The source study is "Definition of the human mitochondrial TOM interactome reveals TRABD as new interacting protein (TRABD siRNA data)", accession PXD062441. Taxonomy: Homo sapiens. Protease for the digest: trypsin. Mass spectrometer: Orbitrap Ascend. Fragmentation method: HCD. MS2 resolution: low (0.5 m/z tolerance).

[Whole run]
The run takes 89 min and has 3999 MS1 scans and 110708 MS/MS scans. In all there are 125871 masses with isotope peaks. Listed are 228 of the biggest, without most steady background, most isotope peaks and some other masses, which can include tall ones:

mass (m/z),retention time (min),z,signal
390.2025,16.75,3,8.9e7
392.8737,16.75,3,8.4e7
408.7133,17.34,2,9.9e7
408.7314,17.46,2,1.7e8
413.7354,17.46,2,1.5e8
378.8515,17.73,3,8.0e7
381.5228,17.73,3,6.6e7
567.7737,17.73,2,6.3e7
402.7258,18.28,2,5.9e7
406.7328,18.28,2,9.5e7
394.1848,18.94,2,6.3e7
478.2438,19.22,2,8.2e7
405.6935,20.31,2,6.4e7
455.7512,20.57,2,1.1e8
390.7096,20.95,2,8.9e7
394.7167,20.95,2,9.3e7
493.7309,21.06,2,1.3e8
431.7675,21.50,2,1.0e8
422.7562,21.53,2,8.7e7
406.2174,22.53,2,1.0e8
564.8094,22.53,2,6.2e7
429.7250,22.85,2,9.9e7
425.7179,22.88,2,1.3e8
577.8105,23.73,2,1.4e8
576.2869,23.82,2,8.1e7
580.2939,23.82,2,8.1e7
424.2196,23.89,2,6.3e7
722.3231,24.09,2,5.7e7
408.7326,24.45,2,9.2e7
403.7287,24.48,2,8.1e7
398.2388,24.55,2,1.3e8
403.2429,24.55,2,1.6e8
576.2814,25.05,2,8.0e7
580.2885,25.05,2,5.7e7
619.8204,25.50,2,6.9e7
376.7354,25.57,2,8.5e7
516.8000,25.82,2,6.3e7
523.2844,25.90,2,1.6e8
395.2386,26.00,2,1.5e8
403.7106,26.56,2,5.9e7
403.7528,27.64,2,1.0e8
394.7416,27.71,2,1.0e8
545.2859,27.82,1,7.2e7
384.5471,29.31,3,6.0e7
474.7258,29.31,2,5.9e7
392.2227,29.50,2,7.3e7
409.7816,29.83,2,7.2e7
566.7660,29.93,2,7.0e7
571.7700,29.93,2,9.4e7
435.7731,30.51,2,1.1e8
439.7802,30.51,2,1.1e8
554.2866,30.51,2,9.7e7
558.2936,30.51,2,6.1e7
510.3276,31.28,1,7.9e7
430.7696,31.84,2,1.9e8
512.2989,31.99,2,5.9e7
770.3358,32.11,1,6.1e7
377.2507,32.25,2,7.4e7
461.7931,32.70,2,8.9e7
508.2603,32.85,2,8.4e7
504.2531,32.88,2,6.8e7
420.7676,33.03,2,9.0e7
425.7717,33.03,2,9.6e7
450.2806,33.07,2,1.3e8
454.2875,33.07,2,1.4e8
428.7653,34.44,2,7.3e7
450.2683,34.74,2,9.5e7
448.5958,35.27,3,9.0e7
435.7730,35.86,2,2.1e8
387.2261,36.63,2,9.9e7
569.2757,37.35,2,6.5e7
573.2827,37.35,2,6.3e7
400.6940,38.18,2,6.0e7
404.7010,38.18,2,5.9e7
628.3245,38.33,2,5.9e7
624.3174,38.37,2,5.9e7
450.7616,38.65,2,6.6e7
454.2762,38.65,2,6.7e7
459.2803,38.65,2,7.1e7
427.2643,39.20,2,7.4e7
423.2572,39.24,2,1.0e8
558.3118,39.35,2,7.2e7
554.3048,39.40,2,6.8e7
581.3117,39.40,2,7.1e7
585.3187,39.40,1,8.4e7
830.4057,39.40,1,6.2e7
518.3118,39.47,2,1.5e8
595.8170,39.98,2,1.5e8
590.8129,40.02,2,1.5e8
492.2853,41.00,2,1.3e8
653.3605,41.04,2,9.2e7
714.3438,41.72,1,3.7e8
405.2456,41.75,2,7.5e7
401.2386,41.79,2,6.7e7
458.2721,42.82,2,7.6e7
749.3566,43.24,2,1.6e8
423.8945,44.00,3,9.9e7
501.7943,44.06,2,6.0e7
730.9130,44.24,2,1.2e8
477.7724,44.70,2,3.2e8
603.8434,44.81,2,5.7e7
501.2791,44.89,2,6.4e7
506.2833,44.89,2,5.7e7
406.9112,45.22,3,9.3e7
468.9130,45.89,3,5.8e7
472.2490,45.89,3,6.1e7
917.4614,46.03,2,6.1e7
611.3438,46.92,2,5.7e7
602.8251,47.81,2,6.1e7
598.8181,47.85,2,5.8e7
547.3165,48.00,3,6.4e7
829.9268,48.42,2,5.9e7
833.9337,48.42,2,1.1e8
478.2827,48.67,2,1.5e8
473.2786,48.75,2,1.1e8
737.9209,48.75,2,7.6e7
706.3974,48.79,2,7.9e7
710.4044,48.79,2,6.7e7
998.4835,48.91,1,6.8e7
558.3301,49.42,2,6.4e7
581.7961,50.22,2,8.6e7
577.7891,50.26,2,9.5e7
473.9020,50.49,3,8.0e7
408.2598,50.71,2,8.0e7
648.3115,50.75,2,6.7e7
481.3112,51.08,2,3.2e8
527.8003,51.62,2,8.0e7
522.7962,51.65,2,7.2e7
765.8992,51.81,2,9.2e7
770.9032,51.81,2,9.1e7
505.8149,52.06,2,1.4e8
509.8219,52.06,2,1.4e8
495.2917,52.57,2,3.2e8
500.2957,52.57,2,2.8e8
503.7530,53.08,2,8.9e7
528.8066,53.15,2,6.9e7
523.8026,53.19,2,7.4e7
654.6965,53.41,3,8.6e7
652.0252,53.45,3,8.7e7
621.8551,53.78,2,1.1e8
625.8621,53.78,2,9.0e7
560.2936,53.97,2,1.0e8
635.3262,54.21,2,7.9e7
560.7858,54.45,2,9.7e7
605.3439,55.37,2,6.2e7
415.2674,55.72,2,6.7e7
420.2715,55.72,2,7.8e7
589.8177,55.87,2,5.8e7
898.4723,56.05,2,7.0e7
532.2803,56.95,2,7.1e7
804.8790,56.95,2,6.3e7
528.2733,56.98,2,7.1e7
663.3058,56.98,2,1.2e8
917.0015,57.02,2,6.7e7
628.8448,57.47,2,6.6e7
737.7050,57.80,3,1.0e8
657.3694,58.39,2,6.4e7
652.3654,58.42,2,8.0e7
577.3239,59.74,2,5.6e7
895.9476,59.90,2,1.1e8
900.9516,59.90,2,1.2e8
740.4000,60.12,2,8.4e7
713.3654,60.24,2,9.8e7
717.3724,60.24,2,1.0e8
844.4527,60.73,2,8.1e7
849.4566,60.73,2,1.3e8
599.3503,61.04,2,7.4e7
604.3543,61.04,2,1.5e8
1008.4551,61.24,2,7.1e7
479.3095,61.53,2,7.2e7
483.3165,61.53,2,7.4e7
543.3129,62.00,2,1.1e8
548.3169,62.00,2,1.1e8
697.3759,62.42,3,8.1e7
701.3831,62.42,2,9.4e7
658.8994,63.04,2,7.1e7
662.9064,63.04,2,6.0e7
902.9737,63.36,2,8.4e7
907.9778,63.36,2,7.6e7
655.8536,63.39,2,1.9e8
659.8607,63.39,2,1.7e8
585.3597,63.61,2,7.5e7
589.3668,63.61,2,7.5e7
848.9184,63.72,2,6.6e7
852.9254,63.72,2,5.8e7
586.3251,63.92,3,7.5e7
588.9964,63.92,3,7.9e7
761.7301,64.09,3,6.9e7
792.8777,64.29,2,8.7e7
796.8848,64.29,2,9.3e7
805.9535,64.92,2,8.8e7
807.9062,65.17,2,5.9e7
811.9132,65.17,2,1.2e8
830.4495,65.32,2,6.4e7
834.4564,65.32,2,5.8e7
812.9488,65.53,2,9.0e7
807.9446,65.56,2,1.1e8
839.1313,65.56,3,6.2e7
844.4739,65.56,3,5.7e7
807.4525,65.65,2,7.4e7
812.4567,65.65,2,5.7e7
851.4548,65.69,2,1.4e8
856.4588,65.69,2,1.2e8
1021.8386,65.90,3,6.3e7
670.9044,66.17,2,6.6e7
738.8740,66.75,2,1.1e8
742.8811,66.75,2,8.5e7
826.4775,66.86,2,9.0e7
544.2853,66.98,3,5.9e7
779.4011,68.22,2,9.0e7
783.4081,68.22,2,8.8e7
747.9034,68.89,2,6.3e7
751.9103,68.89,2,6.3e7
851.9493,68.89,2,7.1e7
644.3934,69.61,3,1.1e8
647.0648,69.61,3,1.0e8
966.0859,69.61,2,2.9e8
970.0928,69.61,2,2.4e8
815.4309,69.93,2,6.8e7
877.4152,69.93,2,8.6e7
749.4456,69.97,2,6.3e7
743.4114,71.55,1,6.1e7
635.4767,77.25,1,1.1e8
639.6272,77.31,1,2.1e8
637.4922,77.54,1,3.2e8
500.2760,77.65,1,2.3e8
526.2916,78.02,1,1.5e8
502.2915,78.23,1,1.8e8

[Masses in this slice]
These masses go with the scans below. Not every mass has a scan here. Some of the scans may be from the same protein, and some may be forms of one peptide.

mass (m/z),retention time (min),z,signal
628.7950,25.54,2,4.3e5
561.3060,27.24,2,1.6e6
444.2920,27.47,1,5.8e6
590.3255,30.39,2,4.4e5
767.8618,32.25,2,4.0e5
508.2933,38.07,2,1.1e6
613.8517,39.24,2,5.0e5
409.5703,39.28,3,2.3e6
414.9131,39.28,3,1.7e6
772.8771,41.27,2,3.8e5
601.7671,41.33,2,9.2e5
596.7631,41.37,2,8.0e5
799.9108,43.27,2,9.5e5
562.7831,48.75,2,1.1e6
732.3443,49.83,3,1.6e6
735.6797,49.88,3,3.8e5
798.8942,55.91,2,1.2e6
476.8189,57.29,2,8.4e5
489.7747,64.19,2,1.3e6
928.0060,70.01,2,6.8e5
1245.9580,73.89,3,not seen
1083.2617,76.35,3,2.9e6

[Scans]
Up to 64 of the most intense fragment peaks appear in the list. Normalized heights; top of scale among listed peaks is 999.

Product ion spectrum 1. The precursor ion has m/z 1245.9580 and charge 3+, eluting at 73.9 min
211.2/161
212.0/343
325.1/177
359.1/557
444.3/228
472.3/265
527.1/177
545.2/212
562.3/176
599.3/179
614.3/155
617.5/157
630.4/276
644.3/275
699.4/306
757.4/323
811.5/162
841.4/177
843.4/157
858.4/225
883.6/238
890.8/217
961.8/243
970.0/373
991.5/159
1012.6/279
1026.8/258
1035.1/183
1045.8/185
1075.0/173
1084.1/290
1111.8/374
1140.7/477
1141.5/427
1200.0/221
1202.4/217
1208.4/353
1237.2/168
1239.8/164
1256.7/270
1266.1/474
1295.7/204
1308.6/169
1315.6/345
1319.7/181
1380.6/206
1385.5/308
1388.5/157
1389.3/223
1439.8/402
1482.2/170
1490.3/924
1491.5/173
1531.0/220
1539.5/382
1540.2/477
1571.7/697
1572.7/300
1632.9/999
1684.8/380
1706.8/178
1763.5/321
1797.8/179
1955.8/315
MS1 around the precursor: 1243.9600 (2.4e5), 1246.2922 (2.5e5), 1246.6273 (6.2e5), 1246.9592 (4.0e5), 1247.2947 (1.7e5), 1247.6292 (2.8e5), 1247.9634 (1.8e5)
Identified fragments:
562.3 y4
699.4 y5 +H
883.6 y7 +AL
1012.6 y8 +E
1256.7 y10 +DE
1385.5 y11 +E
1571.7 y13 +GE
1684.8 y14 +L
1797.8 y15 +L
1955.8 y17 +SA
1140.7 y20^2+ +PQV
1266.1 y22^2+ +NH
1315.6 y23^2+ +V
1389.3 y24^2+ +F
1439.8 y25^2+ +T
1490.3 y26^2+ +T
1540.2 y27^2+ +V
1632.9 y28^2+ +W
1706.8 y29^2+ +F
1763.5 y30^2+ +N
1208.4 y31^3+ +P
211.2 b2 +IP
325.1 b3 +N
472.3 b4 +F
757.4 b6 +WV
858.4 b7 +T
1319.7 b11
970.0 b17^2+
1026.8 b18^2+ +L
1111.8 b20^2+ +LG
1531.0 y27-H2O^2+
444.3 a4
630.4 a5
841.4 b7-NH3 or b14^2+
1572.7 y13 iso1
Proposed peptides: {"IPNFWVTTFVNHPQVSALLGEEDEEALHYLTR(+10.01)": "confident"}
Protein: Protein SET (SET, Q01105)

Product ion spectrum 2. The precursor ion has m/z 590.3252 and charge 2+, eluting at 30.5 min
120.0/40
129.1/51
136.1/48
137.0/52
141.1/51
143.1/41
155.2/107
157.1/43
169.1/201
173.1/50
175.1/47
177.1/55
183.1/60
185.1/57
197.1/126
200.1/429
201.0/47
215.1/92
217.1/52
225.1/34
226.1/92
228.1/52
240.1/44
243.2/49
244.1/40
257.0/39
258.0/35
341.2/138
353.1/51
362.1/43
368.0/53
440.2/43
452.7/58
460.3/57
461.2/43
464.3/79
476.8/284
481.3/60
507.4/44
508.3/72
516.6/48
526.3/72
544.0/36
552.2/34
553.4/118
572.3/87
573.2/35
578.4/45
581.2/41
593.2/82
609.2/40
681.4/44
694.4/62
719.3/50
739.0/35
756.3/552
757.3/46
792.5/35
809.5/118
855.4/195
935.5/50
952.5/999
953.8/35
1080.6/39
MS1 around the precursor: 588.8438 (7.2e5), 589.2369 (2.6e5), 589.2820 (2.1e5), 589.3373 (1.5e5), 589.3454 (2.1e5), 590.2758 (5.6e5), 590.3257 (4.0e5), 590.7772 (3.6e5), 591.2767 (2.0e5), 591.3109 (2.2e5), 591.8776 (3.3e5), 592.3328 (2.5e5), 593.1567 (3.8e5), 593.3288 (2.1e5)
Identified fragments:
155.2 y1 +K(+8.01)
226.1 y2 +A
341.2 y3 +D
440.2 y4 +V
553.4 y5 +L
681.4 y6 +Q
809.5 y7 +Q
243.2 b2 +EL
137.0 y1-H2O
792.5 y7-NH3
225.1 b2-H2O
353.1 b3-H2O
481.3 b4-H2O
609.2 b5-H2O
215.1 a2
Proposed peptides: {"ELQQQLVDAK(+8.01)": "confident"}
Protein: Gamma-taxilin (TXLNG, Q9NUQ3)

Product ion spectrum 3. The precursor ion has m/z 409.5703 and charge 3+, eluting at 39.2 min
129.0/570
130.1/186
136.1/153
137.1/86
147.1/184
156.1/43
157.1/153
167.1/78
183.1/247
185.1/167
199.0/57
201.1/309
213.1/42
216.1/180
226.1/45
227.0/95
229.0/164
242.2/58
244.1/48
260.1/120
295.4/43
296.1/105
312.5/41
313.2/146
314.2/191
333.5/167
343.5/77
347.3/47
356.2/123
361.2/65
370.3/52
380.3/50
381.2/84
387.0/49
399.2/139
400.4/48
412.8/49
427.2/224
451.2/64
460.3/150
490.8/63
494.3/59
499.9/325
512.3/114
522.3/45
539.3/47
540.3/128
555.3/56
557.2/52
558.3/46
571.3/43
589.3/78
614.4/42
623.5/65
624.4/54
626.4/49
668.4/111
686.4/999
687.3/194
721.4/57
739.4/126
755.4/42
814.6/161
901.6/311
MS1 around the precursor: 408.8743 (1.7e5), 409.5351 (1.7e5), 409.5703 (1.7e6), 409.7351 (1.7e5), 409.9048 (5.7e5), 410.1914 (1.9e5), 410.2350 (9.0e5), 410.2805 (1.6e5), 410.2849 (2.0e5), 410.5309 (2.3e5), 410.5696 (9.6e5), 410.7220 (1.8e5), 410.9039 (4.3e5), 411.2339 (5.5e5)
Identified fragments:
147.1 y1 +K
260.1 y2 +L
460.3 y4 +SI
589.3 y5 +E
686.4 y6 +P
814.6 y7 +K
901.6 y8 +S
451.2 y8^2+
499.9 y9^2+ +P
557.2 y10^2+ +D
229.0 b2 +ID
129.0 y1-H2O
242.2 y2-H2O
356.2 y3-NH3
201.1 a2
687.3 y6 iso1
Proposed peptides: {"IDPSKPESILK": "confident"}
Protein: LRP chaperone MESD (MESD, Q14696)

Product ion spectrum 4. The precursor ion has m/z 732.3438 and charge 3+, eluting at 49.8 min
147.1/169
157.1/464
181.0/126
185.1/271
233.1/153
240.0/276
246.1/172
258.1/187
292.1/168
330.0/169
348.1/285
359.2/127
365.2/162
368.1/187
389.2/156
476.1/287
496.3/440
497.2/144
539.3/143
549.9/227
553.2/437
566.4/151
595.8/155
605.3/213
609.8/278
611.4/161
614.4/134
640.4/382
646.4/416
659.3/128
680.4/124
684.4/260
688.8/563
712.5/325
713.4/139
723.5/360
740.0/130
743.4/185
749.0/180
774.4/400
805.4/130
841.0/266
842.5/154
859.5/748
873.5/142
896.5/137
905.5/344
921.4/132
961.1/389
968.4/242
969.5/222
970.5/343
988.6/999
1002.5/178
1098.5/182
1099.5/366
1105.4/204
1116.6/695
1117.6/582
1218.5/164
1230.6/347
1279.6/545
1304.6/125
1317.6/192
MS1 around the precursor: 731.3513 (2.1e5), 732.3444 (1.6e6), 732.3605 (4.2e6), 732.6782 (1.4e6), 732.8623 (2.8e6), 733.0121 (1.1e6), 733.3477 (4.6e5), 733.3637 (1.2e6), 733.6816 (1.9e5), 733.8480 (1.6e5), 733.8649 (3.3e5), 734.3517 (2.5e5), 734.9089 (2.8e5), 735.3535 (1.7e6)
Identified fragments:
646.4 y5
774.4 y6 +Q
873.5 y7 +V
1002.5 y8 +E
1230.6 y10 +ID
684.4 y11^2+ +H
749.0 y12^2+ +E
805.4 y13^2+ +I
841.0 y14^2+ +A
905.5 y15^2+ +E
258.1 b2 +EQ
157.1 y1-H2O
740.0 y12-H2O^2+
240.0 b2-H2O
368.1 b3-H2O
1304.6 b11-H2O
Proposed peptides: {"EQQEAIEHIDEVQNEIDR": "confident"}
Protein: Protein SET (SET, Q01105) (or a close relative)

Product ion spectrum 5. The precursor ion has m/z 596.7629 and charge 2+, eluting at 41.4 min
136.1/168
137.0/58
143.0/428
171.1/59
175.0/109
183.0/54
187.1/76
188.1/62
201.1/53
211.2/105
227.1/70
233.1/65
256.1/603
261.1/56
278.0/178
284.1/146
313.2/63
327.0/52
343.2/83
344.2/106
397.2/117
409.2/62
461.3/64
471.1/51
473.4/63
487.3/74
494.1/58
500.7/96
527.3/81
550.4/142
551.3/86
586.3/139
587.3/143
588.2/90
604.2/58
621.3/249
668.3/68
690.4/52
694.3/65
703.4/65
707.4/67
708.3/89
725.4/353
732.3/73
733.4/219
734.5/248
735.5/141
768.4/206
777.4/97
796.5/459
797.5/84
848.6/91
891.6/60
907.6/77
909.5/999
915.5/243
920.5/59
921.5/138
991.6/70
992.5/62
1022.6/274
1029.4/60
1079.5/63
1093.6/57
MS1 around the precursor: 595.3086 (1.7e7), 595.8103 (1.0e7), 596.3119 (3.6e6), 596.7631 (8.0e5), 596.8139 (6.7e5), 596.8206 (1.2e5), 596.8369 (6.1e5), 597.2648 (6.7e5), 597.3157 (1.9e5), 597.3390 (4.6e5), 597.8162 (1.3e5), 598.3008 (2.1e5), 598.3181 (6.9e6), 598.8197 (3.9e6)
Identified fragments:
175.0 y1 +R
461.3 y4 +QGT
621.3 y5 +C(+57.02)
768.4 y6 +F
915.5 y7 +F
1029.4 y8 +N
278.0 b2 +YN
732.3 b5 +FFC(+57.02)
604.2 y5-NH3
261.1 b2-NH3
397.2 a3
Proposed peptides: {"YNFFC(+57.02)QGTR": "confident"}
Protein: Very long chain fatty acid elongase 5 (ELOVL5, Q9NYP7)

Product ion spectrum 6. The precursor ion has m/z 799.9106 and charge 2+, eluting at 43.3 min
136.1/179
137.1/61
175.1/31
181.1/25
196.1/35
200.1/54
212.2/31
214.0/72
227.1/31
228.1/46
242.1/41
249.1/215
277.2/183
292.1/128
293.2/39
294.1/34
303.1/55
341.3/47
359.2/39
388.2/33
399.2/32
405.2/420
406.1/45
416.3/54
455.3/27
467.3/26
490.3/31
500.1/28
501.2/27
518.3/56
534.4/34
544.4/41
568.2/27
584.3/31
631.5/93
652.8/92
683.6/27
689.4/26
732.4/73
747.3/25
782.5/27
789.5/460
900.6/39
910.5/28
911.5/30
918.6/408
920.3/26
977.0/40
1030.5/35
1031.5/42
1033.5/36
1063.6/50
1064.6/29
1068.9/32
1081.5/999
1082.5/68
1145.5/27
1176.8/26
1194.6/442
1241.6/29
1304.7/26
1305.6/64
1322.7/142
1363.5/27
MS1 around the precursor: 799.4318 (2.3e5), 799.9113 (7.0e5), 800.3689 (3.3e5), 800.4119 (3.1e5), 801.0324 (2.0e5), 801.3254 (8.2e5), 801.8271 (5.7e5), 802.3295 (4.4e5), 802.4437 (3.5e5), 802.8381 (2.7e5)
Identified fragments:
175.1 y1 +R
303.1 y2 +Q
416.3 y3 +I
544.4 y4 +Q
631.5 y5 +S
732.4 y6 +T
789.5 y7 +G
918.6 y8 +E
1081.5 y9 +Y
1194.6 y10 +I
1322.7 y11 +Q
277.2 b2 +IY
405.2 b3 +Q
518.3 b4 +I
399.2 y3-NH3
900.6 y8-H2O
1063.6 y9-H2O
1304.7 y11-H2O
1305.6 y11-NH3
652.8 y11-H2O^2+
388.2 b3-NH3
249.1 a2
490.3 a4
782.5 a6
136.1 Imm-Y
406.1 b3 iso1
1064.6 y9-H2O iso1
1082.5 y9 iso1
Proposed peptides: {"IYQIYEGTSQIQR": "confident"}
Protein: Medium-chain specific acyl-CoA dehydrogenase, mitochondrial (ACADM, P11310)

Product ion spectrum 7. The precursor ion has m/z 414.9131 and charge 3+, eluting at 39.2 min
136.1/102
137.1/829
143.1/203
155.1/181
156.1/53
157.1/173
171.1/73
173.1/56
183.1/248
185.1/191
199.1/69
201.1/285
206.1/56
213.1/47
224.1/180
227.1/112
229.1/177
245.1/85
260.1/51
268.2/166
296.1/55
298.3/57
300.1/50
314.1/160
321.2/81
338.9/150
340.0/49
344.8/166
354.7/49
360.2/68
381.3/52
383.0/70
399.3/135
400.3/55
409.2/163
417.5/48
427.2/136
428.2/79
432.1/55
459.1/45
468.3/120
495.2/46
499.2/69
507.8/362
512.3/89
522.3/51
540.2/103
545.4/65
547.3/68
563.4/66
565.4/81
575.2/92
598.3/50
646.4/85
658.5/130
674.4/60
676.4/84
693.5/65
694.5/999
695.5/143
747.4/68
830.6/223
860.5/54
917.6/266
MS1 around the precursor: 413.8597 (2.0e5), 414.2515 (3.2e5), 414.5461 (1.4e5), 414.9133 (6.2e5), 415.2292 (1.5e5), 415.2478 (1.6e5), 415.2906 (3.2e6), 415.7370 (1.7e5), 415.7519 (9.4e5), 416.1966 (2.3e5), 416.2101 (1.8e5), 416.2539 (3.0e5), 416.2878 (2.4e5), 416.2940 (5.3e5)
Against scan 3, this peptide measures about 16.03 Da heavier. Shared peaks include that scan's b2. Shifted by that mass, divided by the ion's charge: that scan's y7 to 830.6, y8 to 917.6, y9^2+ to 507.8, y10^2+ to 565.4.
Identified fragments:
155.1 y1 +K(+8.01)
268.2 y2 +L
381.3 y3 +I
468.3 y4 +S
694.5 y6 +PE
830.6 y7 +K(+8.01)
917.6 y8 +S
507.8 y9^2+ +P
565.4 y10^2+ +D
229.1 b2 +ID
646.4 b6
137.1 y1-H2O
676.4 y6-H2O
201.1 a2
298.3 a3
338.9 y6-H2O^2+ or y9^3+
409.2 parent-H2O^3+
695.5 y6 iso1
Proposed peptides: {"IDPSK(+8.01)PESILK(+8.01)": "confident"}
Protein: LRP chaperone MESD (MESD, Q14696)

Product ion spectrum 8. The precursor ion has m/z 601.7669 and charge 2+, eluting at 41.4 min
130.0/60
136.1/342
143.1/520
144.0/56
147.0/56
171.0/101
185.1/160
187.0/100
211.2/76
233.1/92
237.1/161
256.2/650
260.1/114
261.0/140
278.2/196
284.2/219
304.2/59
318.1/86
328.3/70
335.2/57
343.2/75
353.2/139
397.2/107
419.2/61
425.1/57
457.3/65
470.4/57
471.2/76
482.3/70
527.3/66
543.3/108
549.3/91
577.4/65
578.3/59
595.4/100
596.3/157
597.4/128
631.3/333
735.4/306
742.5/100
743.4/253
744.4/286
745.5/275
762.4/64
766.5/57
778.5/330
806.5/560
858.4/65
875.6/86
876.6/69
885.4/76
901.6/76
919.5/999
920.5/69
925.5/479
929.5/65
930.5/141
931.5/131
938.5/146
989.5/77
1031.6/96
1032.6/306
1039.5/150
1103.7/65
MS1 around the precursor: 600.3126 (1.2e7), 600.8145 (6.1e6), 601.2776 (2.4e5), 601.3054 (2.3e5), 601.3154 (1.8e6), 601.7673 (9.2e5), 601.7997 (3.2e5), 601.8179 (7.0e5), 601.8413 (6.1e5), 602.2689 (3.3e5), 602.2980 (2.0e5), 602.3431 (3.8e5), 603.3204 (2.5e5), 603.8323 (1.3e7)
Compared with scan 5, this peptide measures about 10.01 Da heavier. Shared peaks include scan 5's b2. Moved by the same mass: that scan's y1 to 185.1, y4 to 471.2, y5 to 631.3, y6 to 778.5, y7 to 925.5.
Identified fragments:
185.1 y1 +R(+10.01)
343.2 y3 +GT
471.2 y4 +Q
631.3 y5 +C(+57.02)
778.5 y6 +F
925.5 y7 +F
1039.5 y8 +N
278.2 b2 +YN
425.1 b3 +F
260.1 b2-H2O
261.0 b2-NH3
397.2 a3
Proposed peptides: {"YNFFC(+57.02)QGTR(+10.01)": "confident"}
Protein: Very long chain fatty acid elongase 5 (ELOVL5, Q9NYP7)

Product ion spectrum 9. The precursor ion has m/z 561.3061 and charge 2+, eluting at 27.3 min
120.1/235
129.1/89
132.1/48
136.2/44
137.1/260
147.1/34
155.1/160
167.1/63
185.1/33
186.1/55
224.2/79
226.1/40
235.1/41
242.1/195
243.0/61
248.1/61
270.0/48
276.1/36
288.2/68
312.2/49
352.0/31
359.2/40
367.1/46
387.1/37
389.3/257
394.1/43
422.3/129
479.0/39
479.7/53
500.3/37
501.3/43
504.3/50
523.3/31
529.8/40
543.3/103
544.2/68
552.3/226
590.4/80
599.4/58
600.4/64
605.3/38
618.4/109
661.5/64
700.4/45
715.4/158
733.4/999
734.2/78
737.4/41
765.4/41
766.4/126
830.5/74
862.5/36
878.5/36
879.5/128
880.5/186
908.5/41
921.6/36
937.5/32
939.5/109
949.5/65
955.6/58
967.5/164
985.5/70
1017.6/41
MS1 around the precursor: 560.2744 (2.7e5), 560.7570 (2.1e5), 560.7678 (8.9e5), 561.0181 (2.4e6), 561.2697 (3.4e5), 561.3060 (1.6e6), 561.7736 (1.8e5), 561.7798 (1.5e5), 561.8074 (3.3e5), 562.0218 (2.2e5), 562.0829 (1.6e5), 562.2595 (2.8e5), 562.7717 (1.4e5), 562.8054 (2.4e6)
Identified fragments:
155.1 y1 +K(+8.01)
242.1 y2 +S
389.3 y3 +F
504.3 y4 +D
700.4 y6 +PV
955.6 y9 +PSA
422.3 b4
618.4 b6 +PV
733.4 b7 +D
880.5 b8 +F
967.5 b9 +S
137.1 y1-H2O
224.2 y2-H2O
937.5 y9-H2O
501.3 b5-H2O
600.4 b6-H2O
715.4 b7-H2O
862.5 b8-H2O
949.5 b9-H2O
590.4 a6
939.5 a9
552.3 parent-H2O^2+
120.1 Imm-F
734.2 b7 iso1
Proposed peptides: {"R(+10.01)PSAPVDFSK(+8.01)": "confident"}
Protein: LRP chaperone MESD (MESD, Q14696)

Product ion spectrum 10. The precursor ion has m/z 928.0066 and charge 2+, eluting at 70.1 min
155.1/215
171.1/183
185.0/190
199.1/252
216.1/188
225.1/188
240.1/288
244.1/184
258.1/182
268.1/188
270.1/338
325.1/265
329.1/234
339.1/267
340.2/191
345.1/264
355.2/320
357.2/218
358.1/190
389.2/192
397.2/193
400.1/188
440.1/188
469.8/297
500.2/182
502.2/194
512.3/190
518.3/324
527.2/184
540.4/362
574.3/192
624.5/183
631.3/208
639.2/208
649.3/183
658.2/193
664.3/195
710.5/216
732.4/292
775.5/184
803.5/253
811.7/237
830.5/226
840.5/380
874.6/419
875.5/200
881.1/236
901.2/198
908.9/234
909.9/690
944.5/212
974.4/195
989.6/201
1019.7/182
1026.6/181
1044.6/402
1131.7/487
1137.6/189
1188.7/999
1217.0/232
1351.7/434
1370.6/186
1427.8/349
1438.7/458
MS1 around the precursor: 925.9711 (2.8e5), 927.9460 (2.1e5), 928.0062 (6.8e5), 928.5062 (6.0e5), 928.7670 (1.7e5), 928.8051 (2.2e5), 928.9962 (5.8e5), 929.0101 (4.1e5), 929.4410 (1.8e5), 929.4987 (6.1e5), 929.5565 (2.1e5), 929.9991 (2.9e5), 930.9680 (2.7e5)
Identified fragments:
155.1 y1 +K(+8.01)
268.1 y2 +L
355.2 y3 +S
518.3 y4 +Y
631.3 y5 +L
732.4 y6 +T
803.5 y7 +A
874.6 y8 +A
1044.6 y10 +GL
1131.7 y11 +S
1188.7 y12 +G
1351.7 y13 +Y
1438.7 y14 +S
171.1 b2 +IG
270.1 b3 +V
500.2 y4-H2O
1026.6 y10-H2O
649.3 b6-H2O
389.2 a4
875.5 y8 iso1
Proposed peptides: {"IGVFSYGSGLAATLYSLK(+8.01)": "confident"}
Protein: Hydroxymethylglutaryl-CoA synthase, cytoplasmic (HMGCS1, Q01581)

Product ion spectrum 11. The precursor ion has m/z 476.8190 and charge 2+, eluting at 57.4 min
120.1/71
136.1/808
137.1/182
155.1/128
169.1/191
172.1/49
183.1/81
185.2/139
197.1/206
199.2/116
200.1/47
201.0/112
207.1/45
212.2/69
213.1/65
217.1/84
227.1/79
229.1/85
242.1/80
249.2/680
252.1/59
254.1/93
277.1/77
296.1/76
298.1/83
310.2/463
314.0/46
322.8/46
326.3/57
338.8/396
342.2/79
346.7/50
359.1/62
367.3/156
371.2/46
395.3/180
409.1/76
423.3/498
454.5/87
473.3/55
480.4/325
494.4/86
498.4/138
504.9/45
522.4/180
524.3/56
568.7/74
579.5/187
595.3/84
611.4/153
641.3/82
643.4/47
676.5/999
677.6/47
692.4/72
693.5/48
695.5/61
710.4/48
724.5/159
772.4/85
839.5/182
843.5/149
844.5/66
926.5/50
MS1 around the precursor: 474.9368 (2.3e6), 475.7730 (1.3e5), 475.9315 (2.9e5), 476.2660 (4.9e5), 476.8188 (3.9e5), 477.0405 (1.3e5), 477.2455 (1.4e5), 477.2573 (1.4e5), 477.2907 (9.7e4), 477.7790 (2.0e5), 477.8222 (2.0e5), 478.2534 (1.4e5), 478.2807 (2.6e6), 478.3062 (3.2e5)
Identified fragments:
155.1 y1 +K(+8.01)
254.1 y2 +V
367.3 y3 +L
480.4 y4 +L
579.5 y5 +V
676.5 y6 +P
338.8 y6^2+
839.5 y7 +Y
277.1 b2 +LY
473.3 b4 +PV
249.2 a2
136.1 Imm-Y
677.6 y6 iso1
Proposed peptides: {"LYPVLLVK(+8.01)": "confident"}
Protein: Large ribosomal subunit protein mL55 (MRPL55, Q7Z7F7)

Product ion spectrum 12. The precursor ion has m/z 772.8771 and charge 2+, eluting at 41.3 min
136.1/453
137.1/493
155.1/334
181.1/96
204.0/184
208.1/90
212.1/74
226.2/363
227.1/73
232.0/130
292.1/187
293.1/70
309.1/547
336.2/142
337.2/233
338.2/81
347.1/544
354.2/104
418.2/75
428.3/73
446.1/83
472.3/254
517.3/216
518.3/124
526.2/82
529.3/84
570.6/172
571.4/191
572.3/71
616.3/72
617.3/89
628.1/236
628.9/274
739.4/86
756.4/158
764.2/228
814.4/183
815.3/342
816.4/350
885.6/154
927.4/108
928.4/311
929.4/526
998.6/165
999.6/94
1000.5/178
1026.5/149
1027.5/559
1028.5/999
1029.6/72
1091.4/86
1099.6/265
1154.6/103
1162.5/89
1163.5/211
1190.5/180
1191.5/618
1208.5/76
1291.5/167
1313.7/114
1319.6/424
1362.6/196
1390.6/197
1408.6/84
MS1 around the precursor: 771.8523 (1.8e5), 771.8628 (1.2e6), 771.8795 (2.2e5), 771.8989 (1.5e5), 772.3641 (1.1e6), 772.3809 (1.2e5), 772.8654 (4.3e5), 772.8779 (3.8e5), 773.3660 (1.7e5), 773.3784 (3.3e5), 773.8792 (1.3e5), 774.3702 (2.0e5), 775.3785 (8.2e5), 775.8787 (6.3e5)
Identified fragments:
155.1 y1 +K(+8.01)
212.1 y2 +G
309.1 y3 +P
472.3 y4 +Y
571.4 y5 +V
756.4 y7 +GQ
885.6 y8 +E
998.6 y9 +L
1099.6 y10 +T
1313.7 y12 +DV
232.0 b2 +C(+57.02)A
347.1 b3 +D
446.1 b4 +V
1390.6 b13
137.1 y1-H2O
292.1 y3-NH3
739.4 y7-NH3
428.3 b4-H2O
529.3 b5-H2O
204.0 a2
418.2 a4
1208.5 a11
1362.6 a13
764.2 parent-H2O^2+
136.1 Imm-Y
572.3 y5 iso1
999.6 y9 iso1
Proposed peptides: {"C(+57.02)ADVTLEGQVYPGK(+8.01)": "confident"}
Protein: LRP chaperone MESD (MESD, Q14696)

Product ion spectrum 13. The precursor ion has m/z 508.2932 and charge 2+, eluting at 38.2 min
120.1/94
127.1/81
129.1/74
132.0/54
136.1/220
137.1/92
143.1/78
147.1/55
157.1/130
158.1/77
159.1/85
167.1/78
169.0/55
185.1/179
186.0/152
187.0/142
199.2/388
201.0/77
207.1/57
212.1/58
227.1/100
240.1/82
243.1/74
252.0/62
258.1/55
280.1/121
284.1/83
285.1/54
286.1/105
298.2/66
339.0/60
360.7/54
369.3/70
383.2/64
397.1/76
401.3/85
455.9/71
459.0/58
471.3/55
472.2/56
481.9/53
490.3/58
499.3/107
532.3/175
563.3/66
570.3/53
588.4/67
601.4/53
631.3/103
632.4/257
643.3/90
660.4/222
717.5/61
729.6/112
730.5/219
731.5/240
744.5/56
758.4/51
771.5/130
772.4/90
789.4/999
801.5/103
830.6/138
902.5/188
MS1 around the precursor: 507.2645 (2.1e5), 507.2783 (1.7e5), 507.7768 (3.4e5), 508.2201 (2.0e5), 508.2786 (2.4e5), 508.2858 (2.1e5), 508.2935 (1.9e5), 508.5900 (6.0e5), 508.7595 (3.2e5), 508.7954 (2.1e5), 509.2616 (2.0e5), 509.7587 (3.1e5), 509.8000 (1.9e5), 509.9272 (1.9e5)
Identified fragments:
185.1 y1 +R(+10.01)
298.2 y2 +L
369.3 y3 +A
532.3 y4 +Y
660.4 y5 +Q
789.4 y6 +E
902.5 y7 +I
227.1 b2 +LI
167.1 y1-H2O
643.3 y5-NH3
771.5 y6-H2O
199.2 a2
499.3 parent-H2O^2+
136.1 Imm-Y
Proposed peptides: {"LIEQYALR(+10.01)": "confident"}
Protein: Gamma-taxilin (TXLNG, Q9NUQ3)

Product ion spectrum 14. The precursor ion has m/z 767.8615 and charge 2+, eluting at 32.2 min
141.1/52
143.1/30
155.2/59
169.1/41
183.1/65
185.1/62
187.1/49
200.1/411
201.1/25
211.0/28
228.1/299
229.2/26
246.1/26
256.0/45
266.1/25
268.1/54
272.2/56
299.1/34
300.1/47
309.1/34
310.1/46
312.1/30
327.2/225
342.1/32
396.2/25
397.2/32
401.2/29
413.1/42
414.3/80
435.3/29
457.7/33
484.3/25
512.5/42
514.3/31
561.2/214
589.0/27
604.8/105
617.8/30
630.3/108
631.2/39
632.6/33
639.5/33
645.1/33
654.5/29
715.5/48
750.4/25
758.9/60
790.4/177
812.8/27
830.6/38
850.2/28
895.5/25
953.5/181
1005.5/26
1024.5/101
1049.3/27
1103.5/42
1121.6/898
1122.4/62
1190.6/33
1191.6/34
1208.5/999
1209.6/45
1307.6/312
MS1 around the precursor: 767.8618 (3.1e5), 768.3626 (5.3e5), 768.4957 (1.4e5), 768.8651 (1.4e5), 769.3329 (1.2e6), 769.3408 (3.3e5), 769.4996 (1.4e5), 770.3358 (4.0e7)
Identified fragments:
185.1 y1 +R(+10.01)
272.2 y2 +S
401.2 y3 +E
630.3 y5 +TQ
790.4 y6 +C(+57.02)
953.5 y7 +Y
1024.5 y8 +A
1121.6 y9 +P
561.2 y9^2+
1208.5 y10 +S
604.8 y10^2+
1307.6 y11 +V
654.5 y11^2+
228.1 b2 +NL
327.2 b3 +V
414.3 b4 +S
1103.5 y9-H2O
1190.6 y10-H2O
1191.6 y10-NH3
309.1 b3-H2O
310.1 b3-NH3
397.2 b4-NH3
200.1 a2
758.9 parent-H2O^2+
631.2 y5 iso1
1122.4 y9 iso1
1209.6 y10 iso1
Proposed peptides: {"NLVSPAYC(+57.02)TQESR(+10.01)": "confident"}
Protein: Gamma-taxilin (TXLNG, Q9NUQ3)

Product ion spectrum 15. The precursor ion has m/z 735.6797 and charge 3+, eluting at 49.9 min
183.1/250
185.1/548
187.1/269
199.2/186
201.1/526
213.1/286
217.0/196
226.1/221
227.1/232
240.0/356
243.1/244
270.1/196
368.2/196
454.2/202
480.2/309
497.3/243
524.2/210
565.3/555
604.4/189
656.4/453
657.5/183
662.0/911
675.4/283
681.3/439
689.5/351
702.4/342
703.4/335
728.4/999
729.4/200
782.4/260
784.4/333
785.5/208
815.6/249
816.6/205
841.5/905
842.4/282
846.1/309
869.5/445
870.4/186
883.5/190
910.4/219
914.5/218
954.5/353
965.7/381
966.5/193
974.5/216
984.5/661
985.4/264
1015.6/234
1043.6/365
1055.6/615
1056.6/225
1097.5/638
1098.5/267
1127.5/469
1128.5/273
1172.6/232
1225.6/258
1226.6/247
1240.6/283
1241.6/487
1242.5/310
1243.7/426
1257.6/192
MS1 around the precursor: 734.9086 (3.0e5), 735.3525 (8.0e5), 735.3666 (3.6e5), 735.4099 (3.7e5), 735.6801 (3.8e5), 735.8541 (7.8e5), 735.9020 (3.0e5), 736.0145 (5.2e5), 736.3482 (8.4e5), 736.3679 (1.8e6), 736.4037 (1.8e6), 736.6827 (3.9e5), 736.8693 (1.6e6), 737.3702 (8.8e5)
Relative to scan 4, the neutral mass is about 10.01 Da heavier. Moved by the same mass, divided by the ion's charge: that scan's y5 to 656.4, y6 to 784.4, y7 to 883.5, y10 to 1240.6, y11^2+ to 689.5.
Identified fragments:
185.1 y1 +R(+10.01)
656.4 y5
784.4 y6 +Q
883.5 y7 +V
1127.5 y9 +DE
1240.6 y10 +I
689.5 y11^2+ +H
846.1 y14^2+ +AIE
910.4 y15^2+ +E
974.5 y16^2+ +Q
662.0 b11^2+
368.2 b3-H2O
497.3 b4-H2O
681.3 b6-H2O
702.4 b12-H2O^2+
657.5 y5 iso1
785.5 y6 iso1
1128.5 y9 iso1
Proposed peptides: {"EQQEAIEHIDEVQNEIDR(+10.01)": "confident"}
Protein: Protein SET (SET, Q01105) (or a close relative)

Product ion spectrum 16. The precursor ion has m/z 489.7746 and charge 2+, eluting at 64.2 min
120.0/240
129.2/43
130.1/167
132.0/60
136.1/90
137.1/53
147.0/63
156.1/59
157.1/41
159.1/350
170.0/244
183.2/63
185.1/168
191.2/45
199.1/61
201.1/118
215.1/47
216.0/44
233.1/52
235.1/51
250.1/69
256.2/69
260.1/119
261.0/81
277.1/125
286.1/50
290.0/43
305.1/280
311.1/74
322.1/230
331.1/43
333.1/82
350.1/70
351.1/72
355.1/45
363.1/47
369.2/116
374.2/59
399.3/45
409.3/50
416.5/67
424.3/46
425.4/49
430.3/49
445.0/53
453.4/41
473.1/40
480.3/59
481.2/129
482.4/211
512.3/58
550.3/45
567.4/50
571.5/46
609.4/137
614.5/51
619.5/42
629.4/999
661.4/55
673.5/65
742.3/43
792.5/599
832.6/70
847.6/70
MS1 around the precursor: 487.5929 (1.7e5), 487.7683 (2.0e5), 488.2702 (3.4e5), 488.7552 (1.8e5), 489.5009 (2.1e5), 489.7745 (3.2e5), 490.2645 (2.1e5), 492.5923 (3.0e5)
Identified fragments:
185.1 y1 +R(+10.01)
256.2 y2 +A
369.2 y3 +L
482.4 y4 +L
629.4 y5 +F
792.5 y6 +Y
350.1 b2 +WY
333.1 b2-NH3
322.1 a2
120.0 Imm-F
136.1 Imm-Y
Proposed peptides: {"WYFLLAR(+10.01)": "confident"}
Protein: Medium-chain specific acyl-CoA dehydrogenase, mitochondrial (ACADM, P11310) (or a close relative)

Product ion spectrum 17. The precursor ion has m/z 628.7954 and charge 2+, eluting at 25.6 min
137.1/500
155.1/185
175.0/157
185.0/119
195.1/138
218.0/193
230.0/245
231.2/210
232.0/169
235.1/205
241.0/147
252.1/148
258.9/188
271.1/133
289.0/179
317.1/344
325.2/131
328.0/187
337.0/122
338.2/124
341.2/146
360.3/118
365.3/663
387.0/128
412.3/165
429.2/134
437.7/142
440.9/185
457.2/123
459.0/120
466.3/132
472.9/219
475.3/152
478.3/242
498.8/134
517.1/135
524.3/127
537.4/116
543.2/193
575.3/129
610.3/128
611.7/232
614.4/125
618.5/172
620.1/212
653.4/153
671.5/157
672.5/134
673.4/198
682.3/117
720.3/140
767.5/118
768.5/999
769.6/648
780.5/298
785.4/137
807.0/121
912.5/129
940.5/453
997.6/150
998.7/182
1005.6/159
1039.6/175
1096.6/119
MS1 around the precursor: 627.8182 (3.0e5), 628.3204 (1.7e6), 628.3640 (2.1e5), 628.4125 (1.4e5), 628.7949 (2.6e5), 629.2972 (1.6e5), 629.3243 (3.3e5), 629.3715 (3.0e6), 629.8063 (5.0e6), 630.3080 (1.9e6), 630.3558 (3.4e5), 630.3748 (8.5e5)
Identified fragments:
155.1 y1 +K(+8.01)
365.3 y3 +PI
466.3 y4 +T
537.4 y5 +A
780.5 y7 +NE
940.5 y8 +C(+57.02)
1039.6 y9 +V
1096.6 y10 +G
218.0 b2 +C(+57.02)G
317.1 b3 +V
720.3 b6 +C(+57.02)NE
137.1 y1-H2O
620.1 parent-H2O^2+
Proposed peptides: {"C(+57.02)GVC(+57.02)NEATPIK(+8.01)": "confident"}
Protein: Type 1 phosphatidylinositol 4,5-bisphosphate 4-phosphatase (PIP4P1, Q86T03)

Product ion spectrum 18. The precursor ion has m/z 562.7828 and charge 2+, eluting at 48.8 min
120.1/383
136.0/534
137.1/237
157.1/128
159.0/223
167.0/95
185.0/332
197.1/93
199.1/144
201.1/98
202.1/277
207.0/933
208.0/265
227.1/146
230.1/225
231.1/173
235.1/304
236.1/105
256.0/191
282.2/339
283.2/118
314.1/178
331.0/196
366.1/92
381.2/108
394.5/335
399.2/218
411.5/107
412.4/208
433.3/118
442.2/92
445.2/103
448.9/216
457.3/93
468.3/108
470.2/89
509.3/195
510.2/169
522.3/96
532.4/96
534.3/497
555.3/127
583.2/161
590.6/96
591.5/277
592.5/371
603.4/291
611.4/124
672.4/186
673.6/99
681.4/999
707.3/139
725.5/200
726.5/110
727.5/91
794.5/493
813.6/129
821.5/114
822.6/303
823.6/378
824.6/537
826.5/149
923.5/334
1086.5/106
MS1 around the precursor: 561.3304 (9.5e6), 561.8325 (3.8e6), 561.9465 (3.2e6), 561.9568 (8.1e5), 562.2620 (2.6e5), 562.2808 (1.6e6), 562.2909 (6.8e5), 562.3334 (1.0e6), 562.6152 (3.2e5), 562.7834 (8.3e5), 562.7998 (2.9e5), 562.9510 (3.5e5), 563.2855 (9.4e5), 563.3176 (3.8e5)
Identified fragments:
433.3 y3 +TFR(+10.01)
534.3 y4 +T
681.4 y5 +F
794.5 y6 +L
923.5 y7 +E
202.1 b2 +SN
331.0 b3 +E
314.1 b3-NH3
185.0 b2-NH3 or y1
120.1 Imm-F
Proposed peptides: {"SNELFTTFR(+10.01)": "confident"}
Protein: Gamma-taxilin (TXLNG, Q9NUQ3)

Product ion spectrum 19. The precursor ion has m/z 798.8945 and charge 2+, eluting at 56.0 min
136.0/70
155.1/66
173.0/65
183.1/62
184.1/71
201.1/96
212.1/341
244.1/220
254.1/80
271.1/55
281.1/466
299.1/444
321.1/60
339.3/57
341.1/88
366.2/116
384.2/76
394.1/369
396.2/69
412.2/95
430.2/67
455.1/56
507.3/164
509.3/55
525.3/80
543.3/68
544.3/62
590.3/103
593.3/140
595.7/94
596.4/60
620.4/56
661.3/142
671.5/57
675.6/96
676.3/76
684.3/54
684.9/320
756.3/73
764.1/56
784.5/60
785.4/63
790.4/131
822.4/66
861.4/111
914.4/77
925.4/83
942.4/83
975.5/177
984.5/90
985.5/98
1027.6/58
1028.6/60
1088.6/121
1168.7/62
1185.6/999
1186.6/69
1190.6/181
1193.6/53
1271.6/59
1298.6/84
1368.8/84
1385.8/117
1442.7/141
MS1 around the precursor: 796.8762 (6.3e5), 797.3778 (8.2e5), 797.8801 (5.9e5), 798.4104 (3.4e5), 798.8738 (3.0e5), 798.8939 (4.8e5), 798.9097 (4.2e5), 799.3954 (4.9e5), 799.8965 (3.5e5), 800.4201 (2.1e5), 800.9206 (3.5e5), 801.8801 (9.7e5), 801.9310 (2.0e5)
Identified fragments:
244.1 y2 +PK
430.2 y3 +W
590.3 y4 +C(+57.02)
661.3 y5 +A
861.4 y7 +AE
975.5 y8 +N
1088.6 y9 +L
1185.6 y10 +P
593.3 y10^2+
1298.6 y11 +L
1385.8 y12 +S
1442.7 y13 +G
155.1 b1 +(+57.02)-P
212.1 b2 +G
299.1 b3 +S
412.2 b4 +L
509.3 b5 +P
1168.7 y10-NH3
281.1 b3-H2O
394.1 b4-H2O
184.1 a2
271.1 a3
384.2 a4
1186.6 y10 iso1
Proposed peptides: {"(+57.02)-PGSLPLNAEAC(+57.02)WPK": "fairly confident"}
Protein: Hydroxymethylglutaryl-CoA synthase, cytoplasmic (HMGCS1, Q01581)

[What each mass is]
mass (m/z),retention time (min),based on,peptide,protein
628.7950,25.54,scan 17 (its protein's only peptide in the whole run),C(+57.02)GVC(+57.02)NEATPIK(+8.01),PIP4P1 (rests on one peptide)
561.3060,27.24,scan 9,R(+10.01)PSAPVDFSK(+8.01),MESD
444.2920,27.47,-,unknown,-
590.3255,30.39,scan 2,ELQQQLVDAK(+8.01),TXLNG
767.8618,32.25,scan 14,NLVSPAYC(+57.02)TQESR(+10.01),TXLNG
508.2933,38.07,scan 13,LIEQYALR(+10.01),TXLNG
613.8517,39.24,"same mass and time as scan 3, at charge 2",IDPSKPESILK,MESD
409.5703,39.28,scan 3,IDPSKPESILK,MESD
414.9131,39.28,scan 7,IDPSK(+8.01)PESILK(+8.01),MESD
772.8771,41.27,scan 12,C(+57.02)ADVTLEGQVYPGK(+8.01),MESD
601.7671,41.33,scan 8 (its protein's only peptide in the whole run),YNFFC(+57.02)QGTR(+10.01),ELOVL5 (rests on one peptide)
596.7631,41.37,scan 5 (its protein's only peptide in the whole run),YNFFC(+57.02)QGTR,ELOVL5 (rests on one peptide)
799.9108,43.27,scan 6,IYQIYEGTSQIQR,ACADM
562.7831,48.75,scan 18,SNELFTTFR(+10.01),TXLNG
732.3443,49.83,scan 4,EQQEAIEHIDEVQNEIDR,SET (or a close relative)
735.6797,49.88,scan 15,EQQEAIEHIDEVQNEIDR(+10.01),SET (or a close relative)
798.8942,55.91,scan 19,(+57.02)-PGSLPLNAEAC(+57.02)WPK,HMGCS1
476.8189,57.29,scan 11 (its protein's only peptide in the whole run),LYPVLLVK(+8.01),MRPL55 (rests on one peptide)
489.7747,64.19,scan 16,WYFLLAR(+10.01),ACADM (or a close relative)
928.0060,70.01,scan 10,IGVFSYGSGLAATLYSLK(+8.01),HMGCS1
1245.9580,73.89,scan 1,IPNFWVTTFVNHPQVSALLGEEDEEALHYLTR(+10.01),SET
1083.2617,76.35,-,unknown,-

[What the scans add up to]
- Scans 1, 4 and 15: 2 peptides of Protein SET (SET, Q01105). These scans cover residues 40-57 and 91-122 of its 290 residues. 1 of the peptides could also come from a close relative.
- Scans 2, 13, 14 and 18: 4 peptides of Gamma-taxilin (TXLNG, Q9NUQ3). These scans cover residues 94-106, 279-286, 298-307 and 371-379 of its 528 residues.
- Scans 3, 7, 9 and 12: 3 peptides of LRP chaperone MESD (MESD, Q14696). These scans cover residues 86-106 and 180-193 of its 234 residues.
- Scans 6 and 16: 2 peptides of Medium-chain specific acyl-CoA dehydrogenase, mitochondrial (ACADM, P11310). These scans cover residues 200-206 and 396-408 of its 421 residues. 1 of the peptides could also come from a close relative.
- Scans 10 and 19: 2 peptides of Hydroxymethylglutaryl-CoA synthase, cytoplasmic (HMGCS1, Q01581). These scans cover residues 2-15 and 370-387 of its 520 residues.